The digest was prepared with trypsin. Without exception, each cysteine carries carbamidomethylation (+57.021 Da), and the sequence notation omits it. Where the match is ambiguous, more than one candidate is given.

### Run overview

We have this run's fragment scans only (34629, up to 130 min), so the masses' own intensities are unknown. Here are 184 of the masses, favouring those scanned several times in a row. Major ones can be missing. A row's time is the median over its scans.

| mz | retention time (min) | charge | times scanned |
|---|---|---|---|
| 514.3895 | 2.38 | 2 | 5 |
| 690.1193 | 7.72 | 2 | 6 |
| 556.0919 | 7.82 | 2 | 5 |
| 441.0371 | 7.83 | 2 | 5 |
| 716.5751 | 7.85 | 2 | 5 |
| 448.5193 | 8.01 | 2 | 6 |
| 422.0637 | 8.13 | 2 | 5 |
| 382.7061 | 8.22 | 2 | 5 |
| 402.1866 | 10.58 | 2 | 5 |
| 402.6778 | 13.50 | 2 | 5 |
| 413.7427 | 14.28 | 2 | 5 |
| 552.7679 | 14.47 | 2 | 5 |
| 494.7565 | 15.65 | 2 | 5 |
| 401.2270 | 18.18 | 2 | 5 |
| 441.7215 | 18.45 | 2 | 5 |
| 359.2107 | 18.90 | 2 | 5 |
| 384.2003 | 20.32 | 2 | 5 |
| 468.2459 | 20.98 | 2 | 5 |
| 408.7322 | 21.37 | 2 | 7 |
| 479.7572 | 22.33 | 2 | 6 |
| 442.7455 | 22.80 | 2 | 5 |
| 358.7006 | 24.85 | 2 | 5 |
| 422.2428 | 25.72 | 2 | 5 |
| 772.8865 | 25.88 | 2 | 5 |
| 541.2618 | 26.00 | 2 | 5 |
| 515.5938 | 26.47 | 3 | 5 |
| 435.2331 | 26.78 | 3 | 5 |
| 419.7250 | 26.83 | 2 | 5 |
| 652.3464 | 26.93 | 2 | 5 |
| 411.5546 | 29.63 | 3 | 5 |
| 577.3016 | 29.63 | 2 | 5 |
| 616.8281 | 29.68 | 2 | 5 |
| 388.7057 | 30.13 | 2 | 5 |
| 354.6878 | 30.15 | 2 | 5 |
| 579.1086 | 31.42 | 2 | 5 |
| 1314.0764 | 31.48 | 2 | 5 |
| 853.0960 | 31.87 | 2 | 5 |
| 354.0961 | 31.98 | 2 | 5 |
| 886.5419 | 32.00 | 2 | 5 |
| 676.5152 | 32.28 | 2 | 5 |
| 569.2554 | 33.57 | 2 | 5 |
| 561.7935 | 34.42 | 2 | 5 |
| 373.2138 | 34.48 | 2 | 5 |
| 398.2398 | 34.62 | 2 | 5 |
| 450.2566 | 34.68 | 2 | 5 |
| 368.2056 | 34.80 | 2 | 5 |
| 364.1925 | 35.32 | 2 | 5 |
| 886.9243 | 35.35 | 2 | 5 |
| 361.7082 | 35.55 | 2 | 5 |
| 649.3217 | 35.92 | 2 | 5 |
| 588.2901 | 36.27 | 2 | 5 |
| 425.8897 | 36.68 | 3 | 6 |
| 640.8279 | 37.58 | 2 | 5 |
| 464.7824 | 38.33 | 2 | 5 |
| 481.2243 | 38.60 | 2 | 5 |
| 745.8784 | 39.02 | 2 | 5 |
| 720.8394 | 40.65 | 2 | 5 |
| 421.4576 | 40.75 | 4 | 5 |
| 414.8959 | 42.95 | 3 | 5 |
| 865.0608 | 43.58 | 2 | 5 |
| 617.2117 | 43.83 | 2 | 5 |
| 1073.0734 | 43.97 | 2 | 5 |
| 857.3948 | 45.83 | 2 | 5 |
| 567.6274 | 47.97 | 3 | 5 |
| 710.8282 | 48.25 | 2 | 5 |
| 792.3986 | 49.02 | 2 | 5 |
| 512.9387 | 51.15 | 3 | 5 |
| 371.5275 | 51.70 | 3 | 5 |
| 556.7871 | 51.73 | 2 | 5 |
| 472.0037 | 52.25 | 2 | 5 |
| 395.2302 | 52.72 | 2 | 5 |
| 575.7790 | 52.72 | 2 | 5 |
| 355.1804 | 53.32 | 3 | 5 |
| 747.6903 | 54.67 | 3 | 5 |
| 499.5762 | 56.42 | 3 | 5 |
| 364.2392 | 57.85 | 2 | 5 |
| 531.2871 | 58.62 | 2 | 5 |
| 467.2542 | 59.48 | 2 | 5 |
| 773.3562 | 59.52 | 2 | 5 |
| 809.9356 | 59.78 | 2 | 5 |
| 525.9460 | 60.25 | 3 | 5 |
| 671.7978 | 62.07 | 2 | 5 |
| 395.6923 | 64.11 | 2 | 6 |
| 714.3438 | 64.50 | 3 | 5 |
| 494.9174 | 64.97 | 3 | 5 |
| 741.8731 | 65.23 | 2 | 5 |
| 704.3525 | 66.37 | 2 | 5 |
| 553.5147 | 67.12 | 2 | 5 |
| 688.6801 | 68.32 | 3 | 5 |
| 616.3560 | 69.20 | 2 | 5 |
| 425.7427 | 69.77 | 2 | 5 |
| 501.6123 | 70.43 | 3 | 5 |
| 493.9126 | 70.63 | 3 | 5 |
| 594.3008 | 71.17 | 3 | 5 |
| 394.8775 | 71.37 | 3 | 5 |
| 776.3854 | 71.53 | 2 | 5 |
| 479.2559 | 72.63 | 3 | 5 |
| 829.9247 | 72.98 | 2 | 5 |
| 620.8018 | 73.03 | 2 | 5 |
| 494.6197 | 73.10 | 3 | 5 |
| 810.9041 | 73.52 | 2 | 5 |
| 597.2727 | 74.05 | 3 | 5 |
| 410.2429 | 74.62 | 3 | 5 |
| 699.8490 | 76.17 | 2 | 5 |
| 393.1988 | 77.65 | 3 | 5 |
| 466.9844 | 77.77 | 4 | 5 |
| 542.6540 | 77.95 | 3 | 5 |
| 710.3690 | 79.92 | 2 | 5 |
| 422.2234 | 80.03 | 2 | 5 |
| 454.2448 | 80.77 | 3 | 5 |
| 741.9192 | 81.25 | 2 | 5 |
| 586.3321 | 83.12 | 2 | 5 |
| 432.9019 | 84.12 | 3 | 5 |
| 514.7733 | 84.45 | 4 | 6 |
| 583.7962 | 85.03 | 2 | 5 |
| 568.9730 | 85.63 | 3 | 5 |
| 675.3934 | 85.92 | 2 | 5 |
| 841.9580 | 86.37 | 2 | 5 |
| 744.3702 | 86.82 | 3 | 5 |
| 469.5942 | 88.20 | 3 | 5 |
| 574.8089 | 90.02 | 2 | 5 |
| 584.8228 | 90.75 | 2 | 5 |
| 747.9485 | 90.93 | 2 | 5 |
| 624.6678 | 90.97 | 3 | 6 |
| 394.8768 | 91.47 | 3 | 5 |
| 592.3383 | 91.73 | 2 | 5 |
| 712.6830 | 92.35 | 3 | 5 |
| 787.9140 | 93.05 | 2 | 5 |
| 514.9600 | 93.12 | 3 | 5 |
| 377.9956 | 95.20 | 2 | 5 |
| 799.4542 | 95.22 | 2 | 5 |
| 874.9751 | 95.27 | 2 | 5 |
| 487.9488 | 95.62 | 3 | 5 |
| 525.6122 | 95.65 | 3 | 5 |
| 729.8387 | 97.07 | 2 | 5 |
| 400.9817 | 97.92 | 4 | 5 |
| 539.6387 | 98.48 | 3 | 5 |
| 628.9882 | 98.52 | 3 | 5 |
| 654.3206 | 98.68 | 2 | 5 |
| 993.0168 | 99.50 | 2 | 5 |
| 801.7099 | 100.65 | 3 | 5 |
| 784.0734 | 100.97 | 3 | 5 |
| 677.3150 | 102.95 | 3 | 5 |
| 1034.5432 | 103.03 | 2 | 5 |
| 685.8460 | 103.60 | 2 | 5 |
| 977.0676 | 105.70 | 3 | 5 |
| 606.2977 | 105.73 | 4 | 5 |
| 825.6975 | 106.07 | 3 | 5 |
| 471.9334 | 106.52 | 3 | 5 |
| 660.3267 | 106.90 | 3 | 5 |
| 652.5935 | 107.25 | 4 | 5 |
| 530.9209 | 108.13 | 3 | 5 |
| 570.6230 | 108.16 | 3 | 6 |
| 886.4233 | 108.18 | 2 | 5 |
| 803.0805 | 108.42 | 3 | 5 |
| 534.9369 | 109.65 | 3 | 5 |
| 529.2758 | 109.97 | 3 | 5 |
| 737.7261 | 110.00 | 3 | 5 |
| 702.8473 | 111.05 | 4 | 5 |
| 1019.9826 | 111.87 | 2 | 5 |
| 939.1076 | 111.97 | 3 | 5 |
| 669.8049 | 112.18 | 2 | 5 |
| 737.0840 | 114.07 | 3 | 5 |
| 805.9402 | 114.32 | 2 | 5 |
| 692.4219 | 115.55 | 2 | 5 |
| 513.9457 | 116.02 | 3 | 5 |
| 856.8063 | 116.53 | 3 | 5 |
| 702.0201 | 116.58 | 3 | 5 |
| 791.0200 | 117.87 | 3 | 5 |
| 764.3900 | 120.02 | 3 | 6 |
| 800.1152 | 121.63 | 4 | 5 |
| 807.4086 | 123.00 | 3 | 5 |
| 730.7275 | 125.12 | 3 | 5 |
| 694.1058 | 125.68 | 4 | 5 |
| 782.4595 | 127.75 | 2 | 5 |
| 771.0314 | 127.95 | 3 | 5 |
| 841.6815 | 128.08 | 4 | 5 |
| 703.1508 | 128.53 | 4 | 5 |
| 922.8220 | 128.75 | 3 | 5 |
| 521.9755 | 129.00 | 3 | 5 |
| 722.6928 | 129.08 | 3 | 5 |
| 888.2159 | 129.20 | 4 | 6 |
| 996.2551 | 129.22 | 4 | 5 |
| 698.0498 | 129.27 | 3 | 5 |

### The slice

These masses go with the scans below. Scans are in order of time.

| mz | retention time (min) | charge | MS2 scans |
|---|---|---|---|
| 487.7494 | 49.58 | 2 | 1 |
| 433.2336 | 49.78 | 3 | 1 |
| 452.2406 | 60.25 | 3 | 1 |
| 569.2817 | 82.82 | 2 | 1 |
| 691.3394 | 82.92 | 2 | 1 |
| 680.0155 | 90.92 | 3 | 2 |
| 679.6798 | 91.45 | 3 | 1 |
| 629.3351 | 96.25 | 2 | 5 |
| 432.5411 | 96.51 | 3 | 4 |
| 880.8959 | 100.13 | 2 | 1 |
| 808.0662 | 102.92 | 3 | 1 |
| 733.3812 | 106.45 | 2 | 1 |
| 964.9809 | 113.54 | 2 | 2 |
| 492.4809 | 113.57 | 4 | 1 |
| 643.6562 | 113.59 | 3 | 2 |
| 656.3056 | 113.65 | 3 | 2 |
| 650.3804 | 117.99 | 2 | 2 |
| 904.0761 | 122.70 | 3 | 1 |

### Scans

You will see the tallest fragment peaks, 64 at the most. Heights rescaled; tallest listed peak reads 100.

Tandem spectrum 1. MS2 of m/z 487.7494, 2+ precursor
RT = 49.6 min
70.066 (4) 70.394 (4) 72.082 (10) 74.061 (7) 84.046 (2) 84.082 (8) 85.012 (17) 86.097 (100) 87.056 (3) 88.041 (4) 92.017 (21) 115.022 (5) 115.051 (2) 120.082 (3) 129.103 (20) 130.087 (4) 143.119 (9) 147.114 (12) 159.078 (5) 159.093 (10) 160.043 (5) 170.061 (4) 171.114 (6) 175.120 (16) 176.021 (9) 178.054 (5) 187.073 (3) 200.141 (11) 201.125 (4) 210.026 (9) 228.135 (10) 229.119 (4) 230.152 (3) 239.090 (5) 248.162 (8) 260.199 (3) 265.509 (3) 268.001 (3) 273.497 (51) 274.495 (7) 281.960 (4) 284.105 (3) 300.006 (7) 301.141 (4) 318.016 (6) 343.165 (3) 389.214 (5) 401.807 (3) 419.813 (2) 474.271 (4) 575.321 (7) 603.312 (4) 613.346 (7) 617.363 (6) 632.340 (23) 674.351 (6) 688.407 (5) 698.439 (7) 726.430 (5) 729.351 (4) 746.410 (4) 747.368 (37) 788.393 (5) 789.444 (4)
Assignments: 175.12 y1; 389.21 y3; 575.32 y5; 632.34 y6; 747.37 y7; 115.05 b2; 228.14 b3; 343.17 b4; 729.35 y7-H2O; 87.06 a2; 200.14 a3; 72.08 imm V; 86.10 imm L/I; 88.04 imm D
Leading candidate: GGIDGSVVDR, probability 99%
Apparently also in the isolation window: WNAEAVER/2 at m/z 487.74, with 474.27 y4; 603.31 y5; 674.35 y6; 788.39 y7

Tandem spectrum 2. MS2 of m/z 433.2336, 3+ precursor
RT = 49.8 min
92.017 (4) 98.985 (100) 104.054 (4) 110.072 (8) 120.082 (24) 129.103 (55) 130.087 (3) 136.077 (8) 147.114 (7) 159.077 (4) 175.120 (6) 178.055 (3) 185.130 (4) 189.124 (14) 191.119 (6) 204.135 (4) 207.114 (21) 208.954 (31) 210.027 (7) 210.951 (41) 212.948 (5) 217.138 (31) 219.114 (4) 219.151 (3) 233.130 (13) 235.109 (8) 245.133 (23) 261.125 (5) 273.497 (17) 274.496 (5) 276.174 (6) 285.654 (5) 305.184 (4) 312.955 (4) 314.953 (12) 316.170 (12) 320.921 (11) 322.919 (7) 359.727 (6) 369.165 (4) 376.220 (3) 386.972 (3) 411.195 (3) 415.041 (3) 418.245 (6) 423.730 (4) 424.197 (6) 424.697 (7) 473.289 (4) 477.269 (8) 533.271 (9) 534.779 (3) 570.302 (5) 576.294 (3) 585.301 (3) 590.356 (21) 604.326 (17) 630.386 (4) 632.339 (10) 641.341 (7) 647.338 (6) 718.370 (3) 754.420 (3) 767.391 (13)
Assignments: 147.11 y1; 204.14 y2; 305.18 y3; 376.22 y4; 570.30 y6; 285.65 y6²⁺; 641.34 y7; 754.42 y8; 534.78 y12²⁺; 585.30 y13²⁺; 576.29 b13²⁺; 129.10 y1-H2O; 130.09 y1-NH3; 110.07 imm H
Leading candidate: KTGADAIAHGATGK, probability 90%

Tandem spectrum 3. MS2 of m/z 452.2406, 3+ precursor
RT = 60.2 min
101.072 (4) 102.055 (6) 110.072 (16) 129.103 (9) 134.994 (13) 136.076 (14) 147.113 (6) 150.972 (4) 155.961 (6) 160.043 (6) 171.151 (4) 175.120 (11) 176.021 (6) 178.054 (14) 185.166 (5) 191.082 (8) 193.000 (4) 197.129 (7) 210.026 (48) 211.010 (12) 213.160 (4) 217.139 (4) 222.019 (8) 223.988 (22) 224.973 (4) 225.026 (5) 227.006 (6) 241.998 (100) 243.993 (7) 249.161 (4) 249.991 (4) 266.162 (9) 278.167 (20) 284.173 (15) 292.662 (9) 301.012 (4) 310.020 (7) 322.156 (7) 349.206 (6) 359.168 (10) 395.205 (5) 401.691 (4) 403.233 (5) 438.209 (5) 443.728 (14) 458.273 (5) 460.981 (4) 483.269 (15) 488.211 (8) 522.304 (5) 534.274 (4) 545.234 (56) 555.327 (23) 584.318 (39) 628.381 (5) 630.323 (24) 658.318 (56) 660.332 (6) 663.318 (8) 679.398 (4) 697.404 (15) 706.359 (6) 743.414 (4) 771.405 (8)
Assignments: 147.11 y1; 284.17 y2; 483.27 y4; 584.32 y5; 292.66 y5²⁺; 697.40 y6; 349.21 y6²⁺; 359.17 b3; 488.21 b4; 545.23 b5; 658.32 b6; 771.41 b7; 129.10 y1-H2O; 266.16 y2-H2O; 395.21 y3-NH3; 679.40 y6-H2O; 630.32 a6; 438.21 int. TAQH; 101.07 imm Q; 102.06 imm E; 110.07 imm H
Leading candidate: RSDEGLLTAQHK, probability 99%

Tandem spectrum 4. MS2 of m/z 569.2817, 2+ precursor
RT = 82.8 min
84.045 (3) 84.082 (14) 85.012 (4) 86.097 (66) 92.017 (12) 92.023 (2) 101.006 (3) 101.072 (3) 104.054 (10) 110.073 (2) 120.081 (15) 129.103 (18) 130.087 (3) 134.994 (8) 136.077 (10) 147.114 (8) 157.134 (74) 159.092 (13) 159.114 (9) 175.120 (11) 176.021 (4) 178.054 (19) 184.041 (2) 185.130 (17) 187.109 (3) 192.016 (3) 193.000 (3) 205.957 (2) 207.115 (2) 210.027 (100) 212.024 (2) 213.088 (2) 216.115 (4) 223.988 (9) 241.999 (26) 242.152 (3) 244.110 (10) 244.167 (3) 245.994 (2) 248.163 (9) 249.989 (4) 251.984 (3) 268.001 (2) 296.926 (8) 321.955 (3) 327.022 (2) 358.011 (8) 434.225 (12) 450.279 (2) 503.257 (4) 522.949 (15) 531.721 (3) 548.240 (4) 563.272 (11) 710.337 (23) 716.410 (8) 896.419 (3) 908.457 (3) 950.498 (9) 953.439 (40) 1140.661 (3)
Assignments: 147.11 y1; 248.16 y2; 434.23 y4; 563.27 y5; 710.34 y6; 896.42 y7; 953.44 y8; 185.13 b2; 242.15 b3; 129.10 y1-H2O; 130.09 y1-NH3; 157.13 a2; 216.12 int. GW-CO; 244.11 int. GW; 84.05 imm E-H2O; 84.08 imm K-NH3; 86.10 imm L/I; 120.08 imm F; 159.09 imm W
Leading candidate: AIGWFEGETK, probability 99%

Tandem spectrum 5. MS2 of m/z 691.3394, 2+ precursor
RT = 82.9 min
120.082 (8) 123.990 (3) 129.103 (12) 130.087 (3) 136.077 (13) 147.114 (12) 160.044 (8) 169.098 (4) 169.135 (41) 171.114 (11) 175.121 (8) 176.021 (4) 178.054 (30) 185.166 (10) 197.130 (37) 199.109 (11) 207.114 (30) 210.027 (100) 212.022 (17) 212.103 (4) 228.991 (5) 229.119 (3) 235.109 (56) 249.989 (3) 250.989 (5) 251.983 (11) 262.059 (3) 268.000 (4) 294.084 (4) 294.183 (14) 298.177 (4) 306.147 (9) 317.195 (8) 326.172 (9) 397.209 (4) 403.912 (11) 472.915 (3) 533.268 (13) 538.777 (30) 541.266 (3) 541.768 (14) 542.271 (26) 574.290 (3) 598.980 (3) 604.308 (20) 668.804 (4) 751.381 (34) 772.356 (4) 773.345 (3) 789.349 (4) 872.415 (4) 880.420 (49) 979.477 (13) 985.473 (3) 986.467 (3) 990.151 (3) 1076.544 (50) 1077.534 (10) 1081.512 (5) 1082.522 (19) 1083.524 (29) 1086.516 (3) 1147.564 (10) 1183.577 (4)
Assignments: 175.12 y1; 317.20 y3; 533.27 y5; 604.31 y6; 751.38 y7; 880.42 y8; 979.48 y9; 1076.54 y10; 538.78 y10²⁺; 1147.56 y11; 574.29 y11²⁺; 235.11 b2; 306.15 b3; 207.11 a2; 326.17 int. PVE; 397.21 int. APVE; 120.08 imm F; 136.08 imm Y
Leading candidate: AYAPVEFATDAAR, probability 99%

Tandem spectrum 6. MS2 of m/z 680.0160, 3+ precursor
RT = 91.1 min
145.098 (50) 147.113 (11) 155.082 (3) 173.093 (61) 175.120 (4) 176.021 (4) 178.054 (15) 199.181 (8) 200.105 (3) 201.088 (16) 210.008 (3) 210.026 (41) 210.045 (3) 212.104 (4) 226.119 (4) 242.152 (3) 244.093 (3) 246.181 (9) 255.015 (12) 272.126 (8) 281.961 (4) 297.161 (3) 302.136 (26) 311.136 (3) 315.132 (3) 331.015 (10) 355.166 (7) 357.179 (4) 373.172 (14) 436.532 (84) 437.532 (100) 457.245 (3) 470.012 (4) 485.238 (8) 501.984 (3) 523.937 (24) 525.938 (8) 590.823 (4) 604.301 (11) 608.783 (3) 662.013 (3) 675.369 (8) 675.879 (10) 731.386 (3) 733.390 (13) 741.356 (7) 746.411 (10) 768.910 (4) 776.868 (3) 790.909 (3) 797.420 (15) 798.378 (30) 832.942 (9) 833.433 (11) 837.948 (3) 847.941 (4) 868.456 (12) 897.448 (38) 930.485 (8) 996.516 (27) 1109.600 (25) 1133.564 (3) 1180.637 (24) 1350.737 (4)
Assignments: 147.11 y1; 246.18 y2; 604.30 y6; 741.36 y7; 798.38 y8; 897.45 y9; 996.52 y10; 1109.60 y11; 1180.64 y12; 590.82 y12²⁺; 1350.74 y14; 675.88 y14²⁺; 733.39 y15²⁺; 768.91 y16²⁺; 797.42 y17²⁺; 832.94 y18²⁺; 868.46 y19²⁺; 173.09 b2; 302.14 b3; 373.17 b4; 155.08 b2-H2O; 355.17 b4-H2O; 145.10 a2; 200.11 int. AAG; 201.09 int. AE; 242.15 int. GLA; 244.09 int. GAD; 272.13 int. AEA; 315.13 int. AGAD; 357.18 int. ADGL
Leading candidate: TAEAAGADGLALVVGHGGDEVK at M+1, probability 99%

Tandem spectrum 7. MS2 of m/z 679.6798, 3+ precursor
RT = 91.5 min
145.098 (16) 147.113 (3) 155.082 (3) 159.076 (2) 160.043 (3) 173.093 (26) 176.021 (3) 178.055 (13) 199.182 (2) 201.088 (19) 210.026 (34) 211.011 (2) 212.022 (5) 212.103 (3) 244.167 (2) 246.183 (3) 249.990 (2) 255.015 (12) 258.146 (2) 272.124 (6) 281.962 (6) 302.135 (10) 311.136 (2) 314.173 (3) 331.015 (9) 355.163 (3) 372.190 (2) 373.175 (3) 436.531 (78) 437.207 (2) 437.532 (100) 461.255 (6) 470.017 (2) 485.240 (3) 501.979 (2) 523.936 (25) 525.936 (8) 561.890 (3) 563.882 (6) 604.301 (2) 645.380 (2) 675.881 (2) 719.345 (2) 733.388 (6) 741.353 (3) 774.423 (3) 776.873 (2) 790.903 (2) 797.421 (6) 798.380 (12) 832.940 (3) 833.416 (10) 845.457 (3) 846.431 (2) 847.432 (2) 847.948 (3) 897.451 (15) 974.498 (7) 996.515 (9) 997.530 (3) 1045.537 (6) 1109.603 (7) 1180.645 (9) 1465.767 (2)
Assignments: 147.11 y1; 246.18 y2; 604.30 y6; 741.35 y7; 798.38 y8; 897.45 y9; 996.52 y10; 1109.60 y11; 1180.65 y12; 675.88 y14²⁺; 1465.77 y15; 733.39 y15²⁺; 797.42 y17²⁺; 832.94 y18²⁺; 173.09 b2; 302.14 b3; 373.18 b4; 155.08 b2-H2O; 355.16 b4-H2O; 145.10 a2; 272.12 int. AEA
Leading candidate: TAEAAGADGLALVVGHGGDEVK, probability 99%

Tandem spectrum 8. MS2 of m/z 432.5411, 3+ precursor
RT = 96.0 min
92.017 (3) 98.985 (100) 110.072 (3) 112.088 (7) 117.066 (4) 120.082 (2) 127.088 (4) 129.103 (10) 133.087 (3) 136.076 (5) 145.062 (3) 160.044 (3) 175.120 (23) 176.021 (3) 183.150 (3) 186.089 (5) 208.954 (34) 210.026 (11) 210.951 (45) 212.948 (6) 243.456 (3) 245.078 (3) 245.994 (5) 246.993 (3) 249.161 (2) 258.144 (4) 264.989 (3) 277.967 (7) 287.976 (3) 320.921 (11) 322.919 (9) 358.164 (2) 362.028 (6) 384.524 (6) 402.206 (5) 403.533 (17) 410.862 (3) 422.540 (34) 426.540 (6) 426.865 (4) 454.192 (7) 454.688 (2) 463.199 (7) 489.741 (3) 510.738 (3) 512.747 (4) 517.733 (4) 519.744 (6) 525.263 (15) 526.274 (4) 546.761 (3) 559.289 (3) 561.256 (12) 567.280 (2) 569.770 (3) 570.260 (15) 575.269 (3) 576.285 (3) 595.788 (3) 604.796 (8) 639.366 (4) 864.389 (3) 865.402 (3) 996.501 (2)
Assignments: 175.12 y1; 463.20 y8²⁺; 519.74 y9²⁺; 576.29 y10²⁺; 384.52 y10³⁺; 604.80 y11²⁺; 403.53 y11³⁺; 145.06 b2; 258.14 b3; 454.19 y8-H2O²⁺; 454.69 y8-NH3²⁺; 510.74 y9-H2O²⁺; 567.28 y10-H2O²⁺; 595.79 y11-H2O²⁺; 117.07 a2; 426.54 parent-H2O³⁺; 426.87 parent-NH3³⁺; 112.09 imm R-NH3
Leading candidate: SGLIPIICGGDR with a calcium ion in place of two protons (+37.947 Da) (unlocalised), probability 30%

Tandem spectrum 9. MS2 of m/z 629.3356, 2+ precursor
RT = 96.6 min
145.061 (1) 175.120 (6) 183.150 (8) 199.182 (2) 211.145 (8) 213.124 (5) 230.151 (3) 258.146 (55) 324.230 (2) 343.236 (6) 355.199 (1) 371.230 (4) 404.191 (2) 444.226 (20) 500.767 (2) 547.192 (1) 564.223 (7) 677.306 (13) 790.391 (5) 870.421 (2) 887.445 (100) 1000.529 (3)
Assignments: 175.12 y1; 404.19 y4; 564.22 y5; 677.31 y6; 790.39 y7; 887.45 y8; 444.23 y8²⁺; 1000.53 y9; 500.77 y9²⁺; 145.06 b2; 258.15 b3; 371.23 b4; 547.19 y5-NH3; 870.42 y8-NH3; 230.15 a3; 343.24 a4; 183.15 int. IP-CO; 211.15 int. IP; 324.23 int. LIP
Leading candidate: SGLIPIICGGDR, probability 99%

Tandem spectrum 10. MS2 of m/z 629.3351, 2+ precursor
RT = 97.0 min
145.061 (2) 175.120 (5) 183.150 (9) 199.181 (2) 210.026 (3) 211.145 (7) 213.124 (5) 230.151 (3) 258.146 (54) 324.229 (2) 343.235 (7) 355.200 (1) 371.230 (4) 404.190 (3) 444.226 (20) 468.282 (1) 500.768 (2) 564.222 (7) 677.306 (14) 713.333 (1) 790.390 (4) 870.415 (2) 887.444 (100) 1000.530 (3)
Same precursor as scan 9 and at about the same time. The peaks in common include that scan's y4, y5, y6, y7, y8, y8²⁺, y9 and y9²⁺.
Assignments: 175.12 y1; 404.19 y4; 564.22 y5; 677.31 y6; 790.39 y7; 887.44 y8; 444.23 y8²⁺; 1000.53 y9; 500.77 y9²⁺; 145.06 b2; 258.15 b3; 371.23 b4; 468.28 b5; 870.42 y8-NH3; 230.15 a3; 343.24 a4; 183.15 int. IP-CO; 211.15 int. IP; 324.23 int. LIP
Leading candidate: SGLIPIICGGDR, probability 99%

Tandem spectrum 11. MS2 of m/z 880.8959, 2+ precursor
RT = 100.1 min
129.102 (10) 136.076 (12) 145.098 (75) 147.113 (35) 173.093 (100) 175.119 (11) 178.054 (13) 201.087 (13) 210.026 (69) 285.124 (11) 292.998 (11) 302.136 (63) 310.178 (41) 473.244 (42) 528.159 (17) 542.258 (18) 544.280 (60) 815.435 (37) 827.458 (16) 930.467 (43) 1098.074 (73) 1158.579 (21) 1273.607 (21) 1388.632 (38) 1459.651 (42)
Assignments: 147.11 y1; 310.18 y2; 473.24 y3; 544.28 y4; 815.44 y7; 930.47 y8; 1158.58 y10; 1273.61 y11; 1388.63 y12; 1459.65 y13; 173.09 b2; 302.14 b3; 129.10 y1-H2O; 145.10 a2; 201.09 int. AE; 136.08 imm Y
Leading candidate: TAEADDDLDSAIAYYK, probability 99%

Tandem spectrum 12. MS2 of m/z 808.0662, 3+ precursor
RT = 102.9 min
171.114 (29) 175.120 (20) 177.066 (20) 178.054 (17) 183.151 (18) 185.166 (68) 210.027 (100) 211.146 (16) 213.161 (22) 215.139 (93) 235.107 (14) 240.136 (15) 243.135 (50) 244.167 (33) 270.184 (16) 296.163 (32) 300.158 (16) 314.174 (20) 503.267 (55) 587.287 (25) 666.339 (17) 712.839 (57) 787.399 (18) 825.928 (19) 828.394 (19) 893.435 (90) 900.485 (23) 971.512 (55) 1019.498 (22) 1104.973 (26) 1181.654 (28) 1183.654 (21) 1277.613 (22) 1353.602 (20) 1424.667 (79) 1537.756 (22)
Assignments: no ion series assigned
Leading candidate: unassigned

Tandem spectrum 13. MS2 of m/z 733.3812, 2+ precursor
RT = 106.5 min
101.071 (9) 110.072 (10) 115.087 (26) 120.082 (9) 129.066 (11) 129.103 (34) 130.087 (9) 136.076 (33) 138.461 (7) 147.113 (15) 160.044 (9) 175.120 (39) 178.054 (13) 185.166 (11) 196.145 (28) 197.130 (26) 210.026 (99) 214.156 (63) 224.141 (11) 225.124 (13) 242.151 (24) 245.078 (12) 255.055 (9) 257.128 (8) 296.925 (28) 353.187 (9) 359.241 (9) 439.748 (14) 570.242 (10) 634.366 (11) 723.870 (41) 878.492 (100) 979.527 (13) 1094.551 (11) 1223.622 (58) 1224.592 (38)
Assignments: no ion series assigned
Leading candidate: not identified

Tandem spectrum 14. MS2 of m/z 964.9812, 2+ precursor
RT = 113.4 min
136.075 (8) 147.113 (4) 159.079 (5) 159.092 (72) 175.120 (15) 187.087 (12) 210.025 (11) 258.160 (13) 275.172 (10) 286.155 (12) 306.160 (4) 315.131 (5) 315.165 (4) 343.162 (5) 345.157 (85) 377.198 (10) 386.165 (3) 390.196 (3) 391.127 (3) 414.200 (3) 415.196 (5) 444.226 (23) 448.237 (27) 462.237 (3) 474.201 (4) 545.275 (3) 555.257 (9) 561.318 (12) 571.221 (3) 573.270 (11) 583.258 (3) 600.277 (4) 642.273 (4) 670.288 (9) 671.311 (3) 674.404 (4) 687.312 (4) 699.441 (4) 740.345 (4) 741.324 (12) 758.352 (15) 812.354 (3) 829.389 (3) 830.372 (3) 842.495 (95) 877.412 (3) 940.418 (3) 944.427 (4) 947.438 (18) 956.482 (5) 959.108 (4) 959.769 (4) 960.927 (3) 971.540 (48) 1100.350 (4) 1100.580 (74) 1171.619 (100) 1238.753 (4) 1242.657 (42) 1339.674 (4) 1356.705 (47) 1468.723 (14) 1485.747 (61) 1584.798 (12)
Assignments: 175.12 y1; 306.16 y2; 377.20 y3; 448.24 y4; 561.32 y5; 674.40 y6; 842.50 y8; 971.54 y9; 1100.58 y10; 1171.62 y11; 1242.66 y12; 1356.71 y13; 1485.75 y14; 1584.80 y15; 159.08 b2; 345.16 b3; 444.23 b4; 573.27 b5; 687.31 b6; 758.35 b7; 829.39 b8; 1339.67 y13-NH3; 1468.72 y14-NH3; 555.26 b5-H2O; 670.29 b6-NH3; 740.35 b7-H2O; 741.32 b7-NH3; 812.35 b8-NH3; 940.42 b9-H2O; 545.28 a5; 956.48 parent-NH3²⁺; 258.16 int. WV-CO; 286.16 int. WV; 315.13 int. ENA; 343.16 int. VEN; 414.20 int. VENA; 415.20 int. WVE; 159.09 imm W
Leading candidate: SAWVENAAEEPALIAAMR, probability 99%

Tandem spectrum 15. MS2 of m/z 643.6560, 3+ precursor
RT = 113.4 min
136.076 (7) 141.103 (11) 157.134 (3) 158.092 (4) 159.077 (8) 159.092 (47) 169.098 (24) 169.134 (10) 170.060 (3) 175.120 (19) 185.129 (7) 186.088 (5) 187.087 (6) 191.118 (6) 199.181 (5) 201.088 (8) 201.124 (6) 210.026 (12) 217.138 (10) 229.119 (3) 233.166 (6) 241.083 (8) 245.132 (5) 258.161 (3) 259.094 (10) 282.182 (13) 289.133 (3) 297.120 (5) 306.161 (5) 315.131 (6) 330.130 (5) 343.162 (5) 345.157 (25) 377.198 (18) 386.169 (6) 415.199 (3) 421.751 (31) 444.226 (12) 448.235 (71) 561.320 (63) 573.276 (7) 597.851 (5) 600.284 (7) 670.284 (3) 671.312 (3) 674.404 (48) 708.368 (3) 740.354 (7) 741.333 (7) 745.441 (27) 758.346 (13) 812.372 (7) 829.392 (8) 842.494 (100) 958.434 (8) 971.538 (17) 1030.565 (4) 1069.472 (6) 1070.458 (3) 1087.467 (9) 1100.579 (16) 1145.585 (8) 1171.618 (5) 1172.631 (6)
Same neutral mass as scan 14, in a different charge state and at about the same time. Recurring here: that scan's y3, y4, y5, y6, y8, y9, y10 and y11.
Assignments: 175.12 y1; 306.16 y2; 377.20 y3; 448.24 y4; 561.32 y5; 674.40 y6; 745.44 y7; 842.49 y8; 421.75 y8²⁺; 971.54 y9; 1100.58 y10; 1171.62 y11; 159.08 b2; 345.16 b3; 444.23 b4; 758.35 b7; 829.39 b8; 958.43 b9; 1087.47 b10; 158.09 y1-NH3; 289.13 y2-NH3; 670.28 b6-NH3; 1069.47 b10-H2O; 141.10 int. PA-CO; 157.13 int. AL-CO; 169.10 int. PA; 185.13 int. AL; 186.09 int. NA; 201.09 int. AE; 201.12 int. VE-CO; 229.12 int. VE; 241.08 int. EE-H2O; 259.09 int. EE; 282.18 int. PAL; 297.12 int. ENA-H2O; 315.13 int. ENA; 330.13 int. AEE; 343.16 int. VEN; 386.17 int. ENAA; 415.20 int. WVE; 159.09 imm W
Leading candidate: SAWVENAAEEPALIAAMR, probability 99%

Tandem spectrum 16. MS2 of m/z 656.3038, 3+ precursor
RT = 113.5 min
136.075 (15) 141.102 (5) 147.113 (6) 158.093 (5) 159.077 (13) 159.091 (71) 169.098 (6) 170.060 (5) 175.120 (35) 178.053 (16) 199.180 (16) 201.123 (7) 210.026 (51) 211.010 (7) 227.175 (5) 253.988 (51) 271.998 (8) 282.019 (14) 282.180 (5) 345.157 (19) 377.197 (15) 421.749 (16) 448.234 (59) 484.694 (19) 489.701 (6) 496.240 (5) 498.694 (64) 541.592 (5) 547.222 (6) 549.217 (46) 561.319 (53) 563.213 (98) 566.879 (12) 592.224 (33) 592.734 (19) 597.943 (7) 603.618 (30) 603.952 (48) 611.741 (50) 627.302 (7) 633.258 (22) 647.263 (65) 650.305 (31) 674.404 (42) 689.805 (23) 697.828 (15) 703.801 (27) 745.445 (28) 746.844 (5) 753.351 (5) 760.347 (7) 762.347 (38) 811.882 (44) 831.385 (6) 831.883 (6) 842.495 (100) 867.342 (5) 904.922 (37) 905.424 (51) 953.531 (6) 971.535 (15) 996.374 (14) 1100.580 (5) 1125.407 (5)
Relative to scan 14, this peptide measures about 37.94 Da heavier. The peaks in common include scan 14's y1, y3, y4, y5, y6, y8, y9 and y10.
Assignments: 175.12 y1; 377.20 y3; 448.23 y4; 561.32 y5; 674.40 y6; 745.45 y7; 842.50 y8; 421.75 y8²⁺; 971.54 y9; 1100.58 y10; 762.35 y14²⁺; 811.88 y15²⁺; 541.59 y15³⁺; 904.92 y16²⁺; 603.62 y16³⁺; 159.08 b2; 345.16 b3; 996.37 b9; 158.09 y1-NH3; 953.53 y9-H2O; 650.31 parent-H2O³⁺; 141.10 int. PA-CO; 169.10 int. PA; 199.18 int. LI-CO; 227.18 int. LI; 282.18 int. PAL; 159.09 imm W; 603.95 y16³⁺ M+1; 905.42 y16²⁺ M+1
Leading candidate: SAWVENAAEEPALIAAMR plus a calcium ion in place of two protons (+37.947 Da), site not determined, probability 90%

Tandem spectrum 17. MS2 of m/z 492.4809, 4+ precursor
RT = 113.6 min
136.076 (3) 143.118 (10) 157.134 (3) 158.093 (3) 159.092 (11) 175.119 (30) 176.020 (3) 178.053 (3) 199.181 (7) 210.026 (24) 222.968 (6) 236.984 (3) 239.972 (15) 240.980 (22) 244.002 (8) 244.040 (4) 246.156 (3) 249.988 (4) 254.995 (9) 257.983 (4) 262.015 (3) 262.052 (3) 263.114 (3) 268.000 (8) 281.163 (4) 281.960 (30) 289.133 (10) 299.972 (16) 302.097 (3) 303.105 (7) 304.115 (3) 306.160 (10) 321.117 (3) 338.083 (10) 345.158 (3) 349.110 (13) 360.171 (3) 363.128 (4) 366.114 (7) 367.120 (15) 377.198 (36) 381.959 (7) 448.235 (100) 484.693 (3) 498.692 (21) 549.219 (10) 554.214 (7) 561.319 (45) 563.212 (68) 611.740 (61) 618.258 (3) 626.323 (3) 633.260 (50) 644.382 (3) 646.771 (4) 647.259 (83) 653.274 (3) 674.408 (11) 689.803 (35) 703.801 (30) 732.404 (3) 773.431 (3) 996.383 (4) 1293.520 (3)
Assignments: 175.12 y1; 306.16 y2; 377.20 y3; 448.24 y4; 561.32 y5; 281.16 y5²⁺; 674.41 y6; 345.16 b3; 996.38 b9; 1293.52 b12; 158.09 y1-NH3; 289.13 y2-NH3; 360.17 y3-NH3; 159.09 imm W
Leading candidate: SAWVENAAEEPALIAAMR with a calcium ion in place of two protons (+37.947 Da); the site is not settled, probability 40%

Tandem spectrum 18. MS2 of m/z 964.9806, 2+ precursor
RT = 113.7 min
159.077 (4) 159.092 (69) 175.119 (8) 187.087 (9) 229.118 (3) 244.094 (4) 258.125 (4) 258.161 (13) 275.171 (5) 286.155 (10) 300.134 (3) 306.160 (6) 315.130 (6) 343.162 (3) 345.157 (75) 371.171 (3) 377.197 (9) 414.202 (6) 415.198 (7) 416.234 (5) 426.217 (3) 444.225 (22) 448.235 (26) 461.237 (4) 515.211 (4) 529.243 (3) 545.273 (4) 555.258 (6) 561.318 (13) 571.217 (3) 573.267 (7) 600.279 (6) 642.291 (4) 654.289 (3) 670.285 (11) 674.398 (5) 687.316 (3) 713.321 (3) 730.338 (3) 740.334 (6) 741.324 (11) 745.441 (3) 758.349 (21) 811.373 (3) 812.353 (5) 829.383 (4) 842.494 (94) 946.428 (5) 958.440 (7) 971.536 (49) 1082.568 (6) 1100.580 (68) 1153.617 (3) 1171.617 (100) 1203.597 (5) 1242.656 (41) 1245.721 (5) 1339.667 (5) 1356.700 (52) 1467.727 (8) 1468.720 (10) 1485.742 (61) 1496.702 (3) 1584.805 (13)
The same neutral mass as scan 15, at another charge and at about the same time. Shared peaks include scan 15's y4, y5, y6, y7, y8, y9, y10 and y11.
Assignments: 175.12 y1; 306.16 y2; 377.20 y3; 448.24 y4; 561.32 y5; 674.40 y6; 745.44 y7; 842.49 y8; 971.54 y9; 1100.58 y10; 1171.62 y11; 1242.66 y12; 1356.70 y13; 1485.74 y14; 1584.81 y15; 159.08 b2; 345.16 b3; 444.23 b4; 573.27 b5; 687.32 b6; 758.35 b7; 829.38 b8; 1082.57 y10-H2O; 1153.62 y11-H2O; 1339.67 y13-NH3; 1467.73 y14-H2O; 1468.72 y14-NH3; 426.22 b4-H2O; 555.26 b5-H2O; 670.29 b6-NH3; 740.33 b7-H2O; 741.32 b7-NH3; 811.37 b8-H2O; 812.35 b8-NH3; 416.23 a4; 545.27 a5; 229.12 int. VE; 244.09 int. EN; 258.13 int. AW; 258.16 int. WV-CO; 286.16 int. WV; 315.13 int. ENA; 343.16 int. VEN; 414.20 int. VENA; 415.20 int. WVE; 529.24 int. WVEN; 159.09 imm W
Leading candidate: SAWVENAAEEPALIAAMR, probability 99%

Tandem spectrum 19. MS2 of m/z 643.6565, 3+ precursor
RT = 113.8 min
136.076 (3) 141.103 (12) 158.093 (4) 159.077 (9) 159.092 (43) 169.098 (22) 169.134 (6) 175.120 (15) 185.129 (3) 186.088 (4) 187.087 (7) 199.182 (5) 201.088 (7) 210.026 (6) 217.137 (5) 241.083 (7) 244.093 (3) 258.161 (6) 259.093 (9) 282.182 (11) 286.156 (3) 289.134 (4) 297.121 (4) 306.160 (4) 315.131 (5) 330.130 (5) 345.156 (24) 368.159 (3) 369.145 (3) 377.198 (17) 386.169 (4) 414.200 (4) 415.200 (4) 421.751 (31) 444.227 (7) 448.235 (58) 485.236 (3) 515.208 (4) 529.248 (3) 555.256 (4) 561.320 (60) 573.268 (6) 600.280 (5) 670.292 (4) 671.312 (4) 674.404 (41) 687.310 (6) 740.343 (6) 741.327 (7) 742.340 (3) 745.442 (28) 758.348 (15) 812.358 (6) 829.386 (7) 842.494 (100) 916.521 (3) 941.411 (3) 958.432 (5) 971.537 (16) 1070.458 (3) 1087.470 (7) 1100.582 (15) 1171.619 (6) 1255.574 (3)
The same neutral mass as scan 14, at another charge and at about the same time. Shared peaks include scan 14's y3, y4, y5, y6, y8, y9, y10 and y11.
Assignments: 175.12 y1; 306.16 y2; 377.20 y3; 448.24 y4; 561.32 y5; 674.40 y6; 745.44 y7; 842.49 y8; 421.75 y8²⁺; 971.54 y9; 1100.58 y10; 1171.62 y11; 159.08 b2; 345.16 b3; 444.23 b4; 573.27 b5; 687.31 b6; 758.35 b7; 829.39 b8; 958.43 b9; 1087.47 b10; 1255.57 b12; 158.09 y1-NH3; 289.13 y2-NH3; 555.26 b5-H2O; 670.29 b6-NH3; 740.34 b7-H2O; 741.33 b7-NH3; 812.36 b8-NH3; 941.41 b9-NH3; 141.10 int. PA-CO; 169.10 int. PA; 185.13 int. AL; 186.09 int. NA; 201.09 int. AE; 241.08 int. EE-H2O; 244.09 int. EN; 258.16 int. WV-CO; 259.09 int. EE; 282.18 int. PAL; 286.16 int. WV; 297.12 int. ENA-H2O; 315.13 int. ENA; 330.13 int. AEE; 386.17 int. ENAA; 414.20 int. VENA; 415.20 int. WVE; 159.09 imm W
Leading candidate: SAWVENAAEEPALIAAMR, probability 99%

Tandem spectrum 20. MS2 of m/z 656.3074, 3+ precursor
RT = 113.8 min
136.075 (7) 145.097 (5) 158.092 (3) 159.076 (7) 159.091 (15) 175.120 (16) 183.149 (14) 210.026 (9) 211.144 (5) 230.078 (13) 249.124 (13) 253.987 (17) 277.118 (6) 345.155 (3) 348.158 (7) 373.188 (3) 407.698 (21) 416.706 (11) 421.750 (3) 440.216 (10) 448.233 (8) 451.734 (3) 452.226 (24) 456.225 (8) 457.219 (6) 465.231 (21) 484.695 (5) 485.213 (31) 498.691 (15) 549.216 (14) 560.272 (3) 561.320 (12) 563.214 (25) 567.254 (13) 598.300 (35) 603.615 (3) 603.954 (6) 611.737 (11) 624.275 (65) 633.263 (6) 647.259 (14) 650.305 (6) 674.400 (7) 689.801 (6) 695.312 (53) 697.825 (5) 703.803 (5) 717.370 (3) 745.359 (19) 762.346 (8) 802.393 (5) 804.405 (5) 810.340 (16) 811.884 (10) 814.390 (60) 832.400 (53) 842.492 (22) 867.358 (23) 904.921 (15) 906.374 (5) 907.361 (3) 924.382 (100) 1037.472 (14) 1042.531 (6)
Assignments: 175.12 y1; 448.23 y4; 561.32 y5; 674.40 y6; 842.49 y8; 421.75 y8²⁺; 697.83 y13²⁺; 762.35 y14²⁺; 811.88 y15²⁺; 904.92 y16²⁺; 603.62 y16³⁺; 159.08 b2; 345.16 b3; 158.09 y1-NH3; 650.31 parent-H2O³⁺; 159.09 imm W; 603.95 y16³⁺ M+1
Leading candidate: SAWVENAAEEPALIAAMR and a potassium ion in place of a proton (+37.956 Da), position not fixed by the fragments, probability 40%

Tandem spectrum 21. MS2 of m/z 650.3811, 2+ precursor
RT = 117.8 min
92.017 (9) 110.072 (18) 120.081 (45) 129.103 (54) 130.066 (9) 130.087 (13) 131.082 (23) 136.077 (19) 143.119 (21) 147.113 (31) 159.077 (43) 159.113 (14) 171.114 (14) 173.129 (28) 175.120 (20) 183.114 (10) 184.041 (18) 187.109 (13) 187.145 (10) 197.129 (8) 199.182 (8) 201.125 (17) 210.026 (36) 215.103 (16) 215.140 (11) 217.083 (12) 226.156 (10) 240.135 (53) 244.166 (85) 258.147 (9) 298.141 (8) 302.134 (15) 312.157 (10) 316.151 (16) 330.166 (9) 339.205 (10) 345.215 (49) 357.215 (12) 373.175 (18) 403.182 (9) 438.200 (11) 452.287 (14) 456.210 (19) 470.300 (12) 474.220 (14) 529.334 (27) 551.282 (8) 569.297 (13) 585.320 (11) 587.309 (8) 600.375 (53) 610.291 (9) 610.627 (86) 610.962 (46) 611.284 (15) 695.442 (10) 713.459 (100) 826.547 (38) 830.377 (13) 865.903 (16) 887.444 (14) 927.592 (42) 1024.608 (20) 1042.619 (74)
Assignments: 147.11 y1; 244.17 y2; 345.22 y3; 529.33 y5; 600.38 y6; 713.46 y7; 826.55 y8; 927.59 y9; 1042.62 y10; 159.08 b2; 258.15 b3; 373.18 b4; 474.22 b5; 587.31 b6; 129.10 y1-H2O; 130.09 y1-NH3; 226.16 y2-H2O; 695.44 y7-H2O; 1024.61 y10-H2O; 240.14 b3-H2O; 456.21 b5-H2O; 569.30 b6-H2O; 131.08 a2; 159.11 int. SV-CO; 187.11 int. SV; 187.15 int. TI-CO; 197.13 int. TI-H2O; 215.10 int. VD; 215.14 int. TI; 217.08 int. DT; 298.14 int. VDT-H2O; 302.13 int. SVD; 312.16 int. DTI-H2O; 316.15 int. VDT; 330.17 int. DTI; 357.22 int. AALT; 403.18 int. SVDT
Leading candidate: ASVDTIIAALTPK, probability 99%

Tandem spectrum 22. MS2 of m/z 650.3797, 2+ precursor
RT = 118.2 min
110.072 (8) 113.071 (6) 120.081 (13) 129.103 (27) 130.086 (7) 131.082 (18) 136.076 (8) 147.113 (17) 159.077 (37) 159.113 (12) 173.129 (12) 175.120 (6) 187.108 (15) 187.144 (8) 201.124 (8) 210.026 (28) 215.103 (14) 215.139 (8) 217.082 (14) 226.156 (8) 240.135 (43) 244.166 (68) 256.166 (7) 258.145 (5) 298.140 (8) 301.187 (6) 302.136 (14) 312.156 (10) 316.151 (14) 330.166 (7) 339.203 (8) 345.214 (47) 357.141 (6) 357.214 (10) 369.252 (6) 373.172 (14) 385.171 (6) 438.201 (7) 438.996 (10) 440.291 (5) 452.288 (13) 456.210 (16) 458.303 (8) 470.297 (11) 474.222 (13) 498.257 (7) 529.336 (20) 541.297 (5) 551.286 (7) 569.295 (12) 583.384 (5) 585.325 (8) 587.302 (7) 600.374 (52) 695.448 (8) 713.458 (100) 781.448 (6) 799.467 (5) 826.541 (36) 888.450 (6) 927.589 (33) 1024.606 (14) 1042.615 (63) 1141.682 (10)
The same precursor as scan 21 and at about the same time. The peaks in common include scan 21's y2, y3, y5, y6, y7, y8, y9 and y10.
Assignments: 147.11 y1; 244.17 y2; 345.21 y3; 458.30 y4; 529.34 y5; 600.37 y6; 713.46 y7; 826.54 y8; 927.59 y9; 1042.62 y10; 1141.68 y11; 159.08 b2; 258.15 b3; 373.17 b4; 474.22 b5; 587.30 b6; 129.10 y1-H2O; 130.09 y1-NH3; 226.16 y2-H2O; 440.29 y4-H2O; 695.45 y7-H2O; 1024.61 y10-H2O; 240.14 b3-H2O; 456.21 b5-H2O; 569.30 b6-H2O; 131.08 a2; 159.11 int. SV-CO; 187.11 int. SV; 187.14 int. TI-CO; 215.10 int. VD; 215.14 int. TI; 217.08 int. DT; 256.17 int. IAA; 298.14 int. VDT-H2O; 302.14 int. SVD; 312.16 int. DTI-H2O; 316.15 int. VDT; 330.17 int. DTI; 357.21 int. AALT; 369.25 int. IIAA
Leading candidate: ASVDTIIAALTPK, probability 99%

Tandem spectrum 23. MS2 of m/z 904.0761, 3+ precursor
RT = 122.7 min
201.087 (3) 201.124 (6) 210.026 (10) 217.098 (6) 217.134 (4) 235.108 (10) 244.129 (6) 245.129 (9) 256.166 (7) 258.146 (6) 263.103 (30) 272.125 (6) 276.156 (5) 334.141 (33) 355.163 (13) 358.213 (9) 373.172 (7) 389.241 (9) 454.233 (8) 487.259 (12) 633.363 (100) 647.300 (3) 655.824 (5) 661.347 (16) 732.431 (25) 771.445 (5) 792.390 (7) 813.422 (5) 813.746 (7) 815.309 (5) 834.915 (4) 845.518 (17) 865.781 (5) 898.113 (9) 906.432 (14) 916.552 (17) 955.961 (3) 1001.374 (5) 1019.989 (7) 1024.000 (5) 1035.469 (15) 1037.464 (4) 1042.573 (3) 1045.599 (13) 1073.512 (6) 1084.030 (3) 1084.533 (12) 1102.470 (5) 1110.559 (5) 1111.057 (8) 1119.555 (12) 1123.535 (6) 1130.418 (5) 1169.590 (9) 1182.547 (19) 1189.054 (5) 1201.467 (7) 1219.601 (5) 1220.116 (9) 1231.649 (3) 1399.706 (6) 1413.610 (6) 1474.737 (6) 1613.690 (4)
Assignments: 276.16 y2; 389.24 y3; 633.36 y5; 732.43 y6; 845.52 y7; 916.55 y8; 1045.60 y9; 1123.54 y20²⁺; 1189.05 y21²⁺; 263.10 b2; 334.14 b3; 1102.47 b10; 258.15 y2-H2O; 235.11 a2; 201.09 int. EA; 201.12 int. TV; 217.13 int. PF-CO; 245.13 int. PF; 358.21 int. PFL; 487.26 int. PFLE
Leading candidate: FDAMTVGNHEFDDGEEALVPFLEK, probability 90%

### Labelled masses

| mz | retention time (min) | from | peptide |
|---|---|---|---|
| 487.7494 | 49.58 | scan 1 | GGIDGSVVDR |
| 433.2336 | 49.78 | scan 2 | KTGADAIAHGATGK |
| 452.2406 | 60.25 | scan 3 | RSDEGLLTAQHK |
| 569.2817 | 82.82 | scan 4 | AIGWFEGETK |
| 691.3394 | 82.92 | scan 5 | AYAPVEFATDAAR |
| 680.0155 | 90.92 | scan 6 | TAEAAGADGLALVVGHGGDEVK at M+1 |
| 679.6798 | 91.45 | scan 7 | TAEAAGADGLALVVGHGGDEVK |
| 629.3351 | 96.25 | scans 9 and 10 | SGLIPIICGGDR |
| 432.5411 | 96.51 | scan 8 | SGLIPIICGGDR with a calcium ion in place of two protons (+37.947 Da) (unlocalised) (only a guess) |
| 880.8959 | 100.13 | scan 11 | TAEADDDLDSAIAYYK |
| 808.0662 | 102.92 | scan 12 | not assigned |
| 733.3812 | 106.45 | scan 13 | not assigned |
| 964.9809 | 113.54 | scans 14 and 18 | SAWVENAAEEPALIAAMR |
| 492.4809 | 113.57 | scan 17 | SAWVENAAEEPALIAAMR, carrying a calcium ion in place of two protons (+37.947 Da) at an undetermined site (only a guess) |
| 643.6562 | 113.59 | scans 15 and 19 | SAWVENAAEEPALIAAMR |
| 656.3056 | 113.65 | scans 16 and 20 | SAWVENAAEEPALIAAMR + a calcium ion in place of two protons (+37.947 Da) (site open) |
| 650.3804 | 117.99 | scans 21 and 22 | ASVDTIIAALTPK |
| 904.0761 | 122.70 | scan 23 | FDAMTVGNHEFDDGEEALVPFLEK |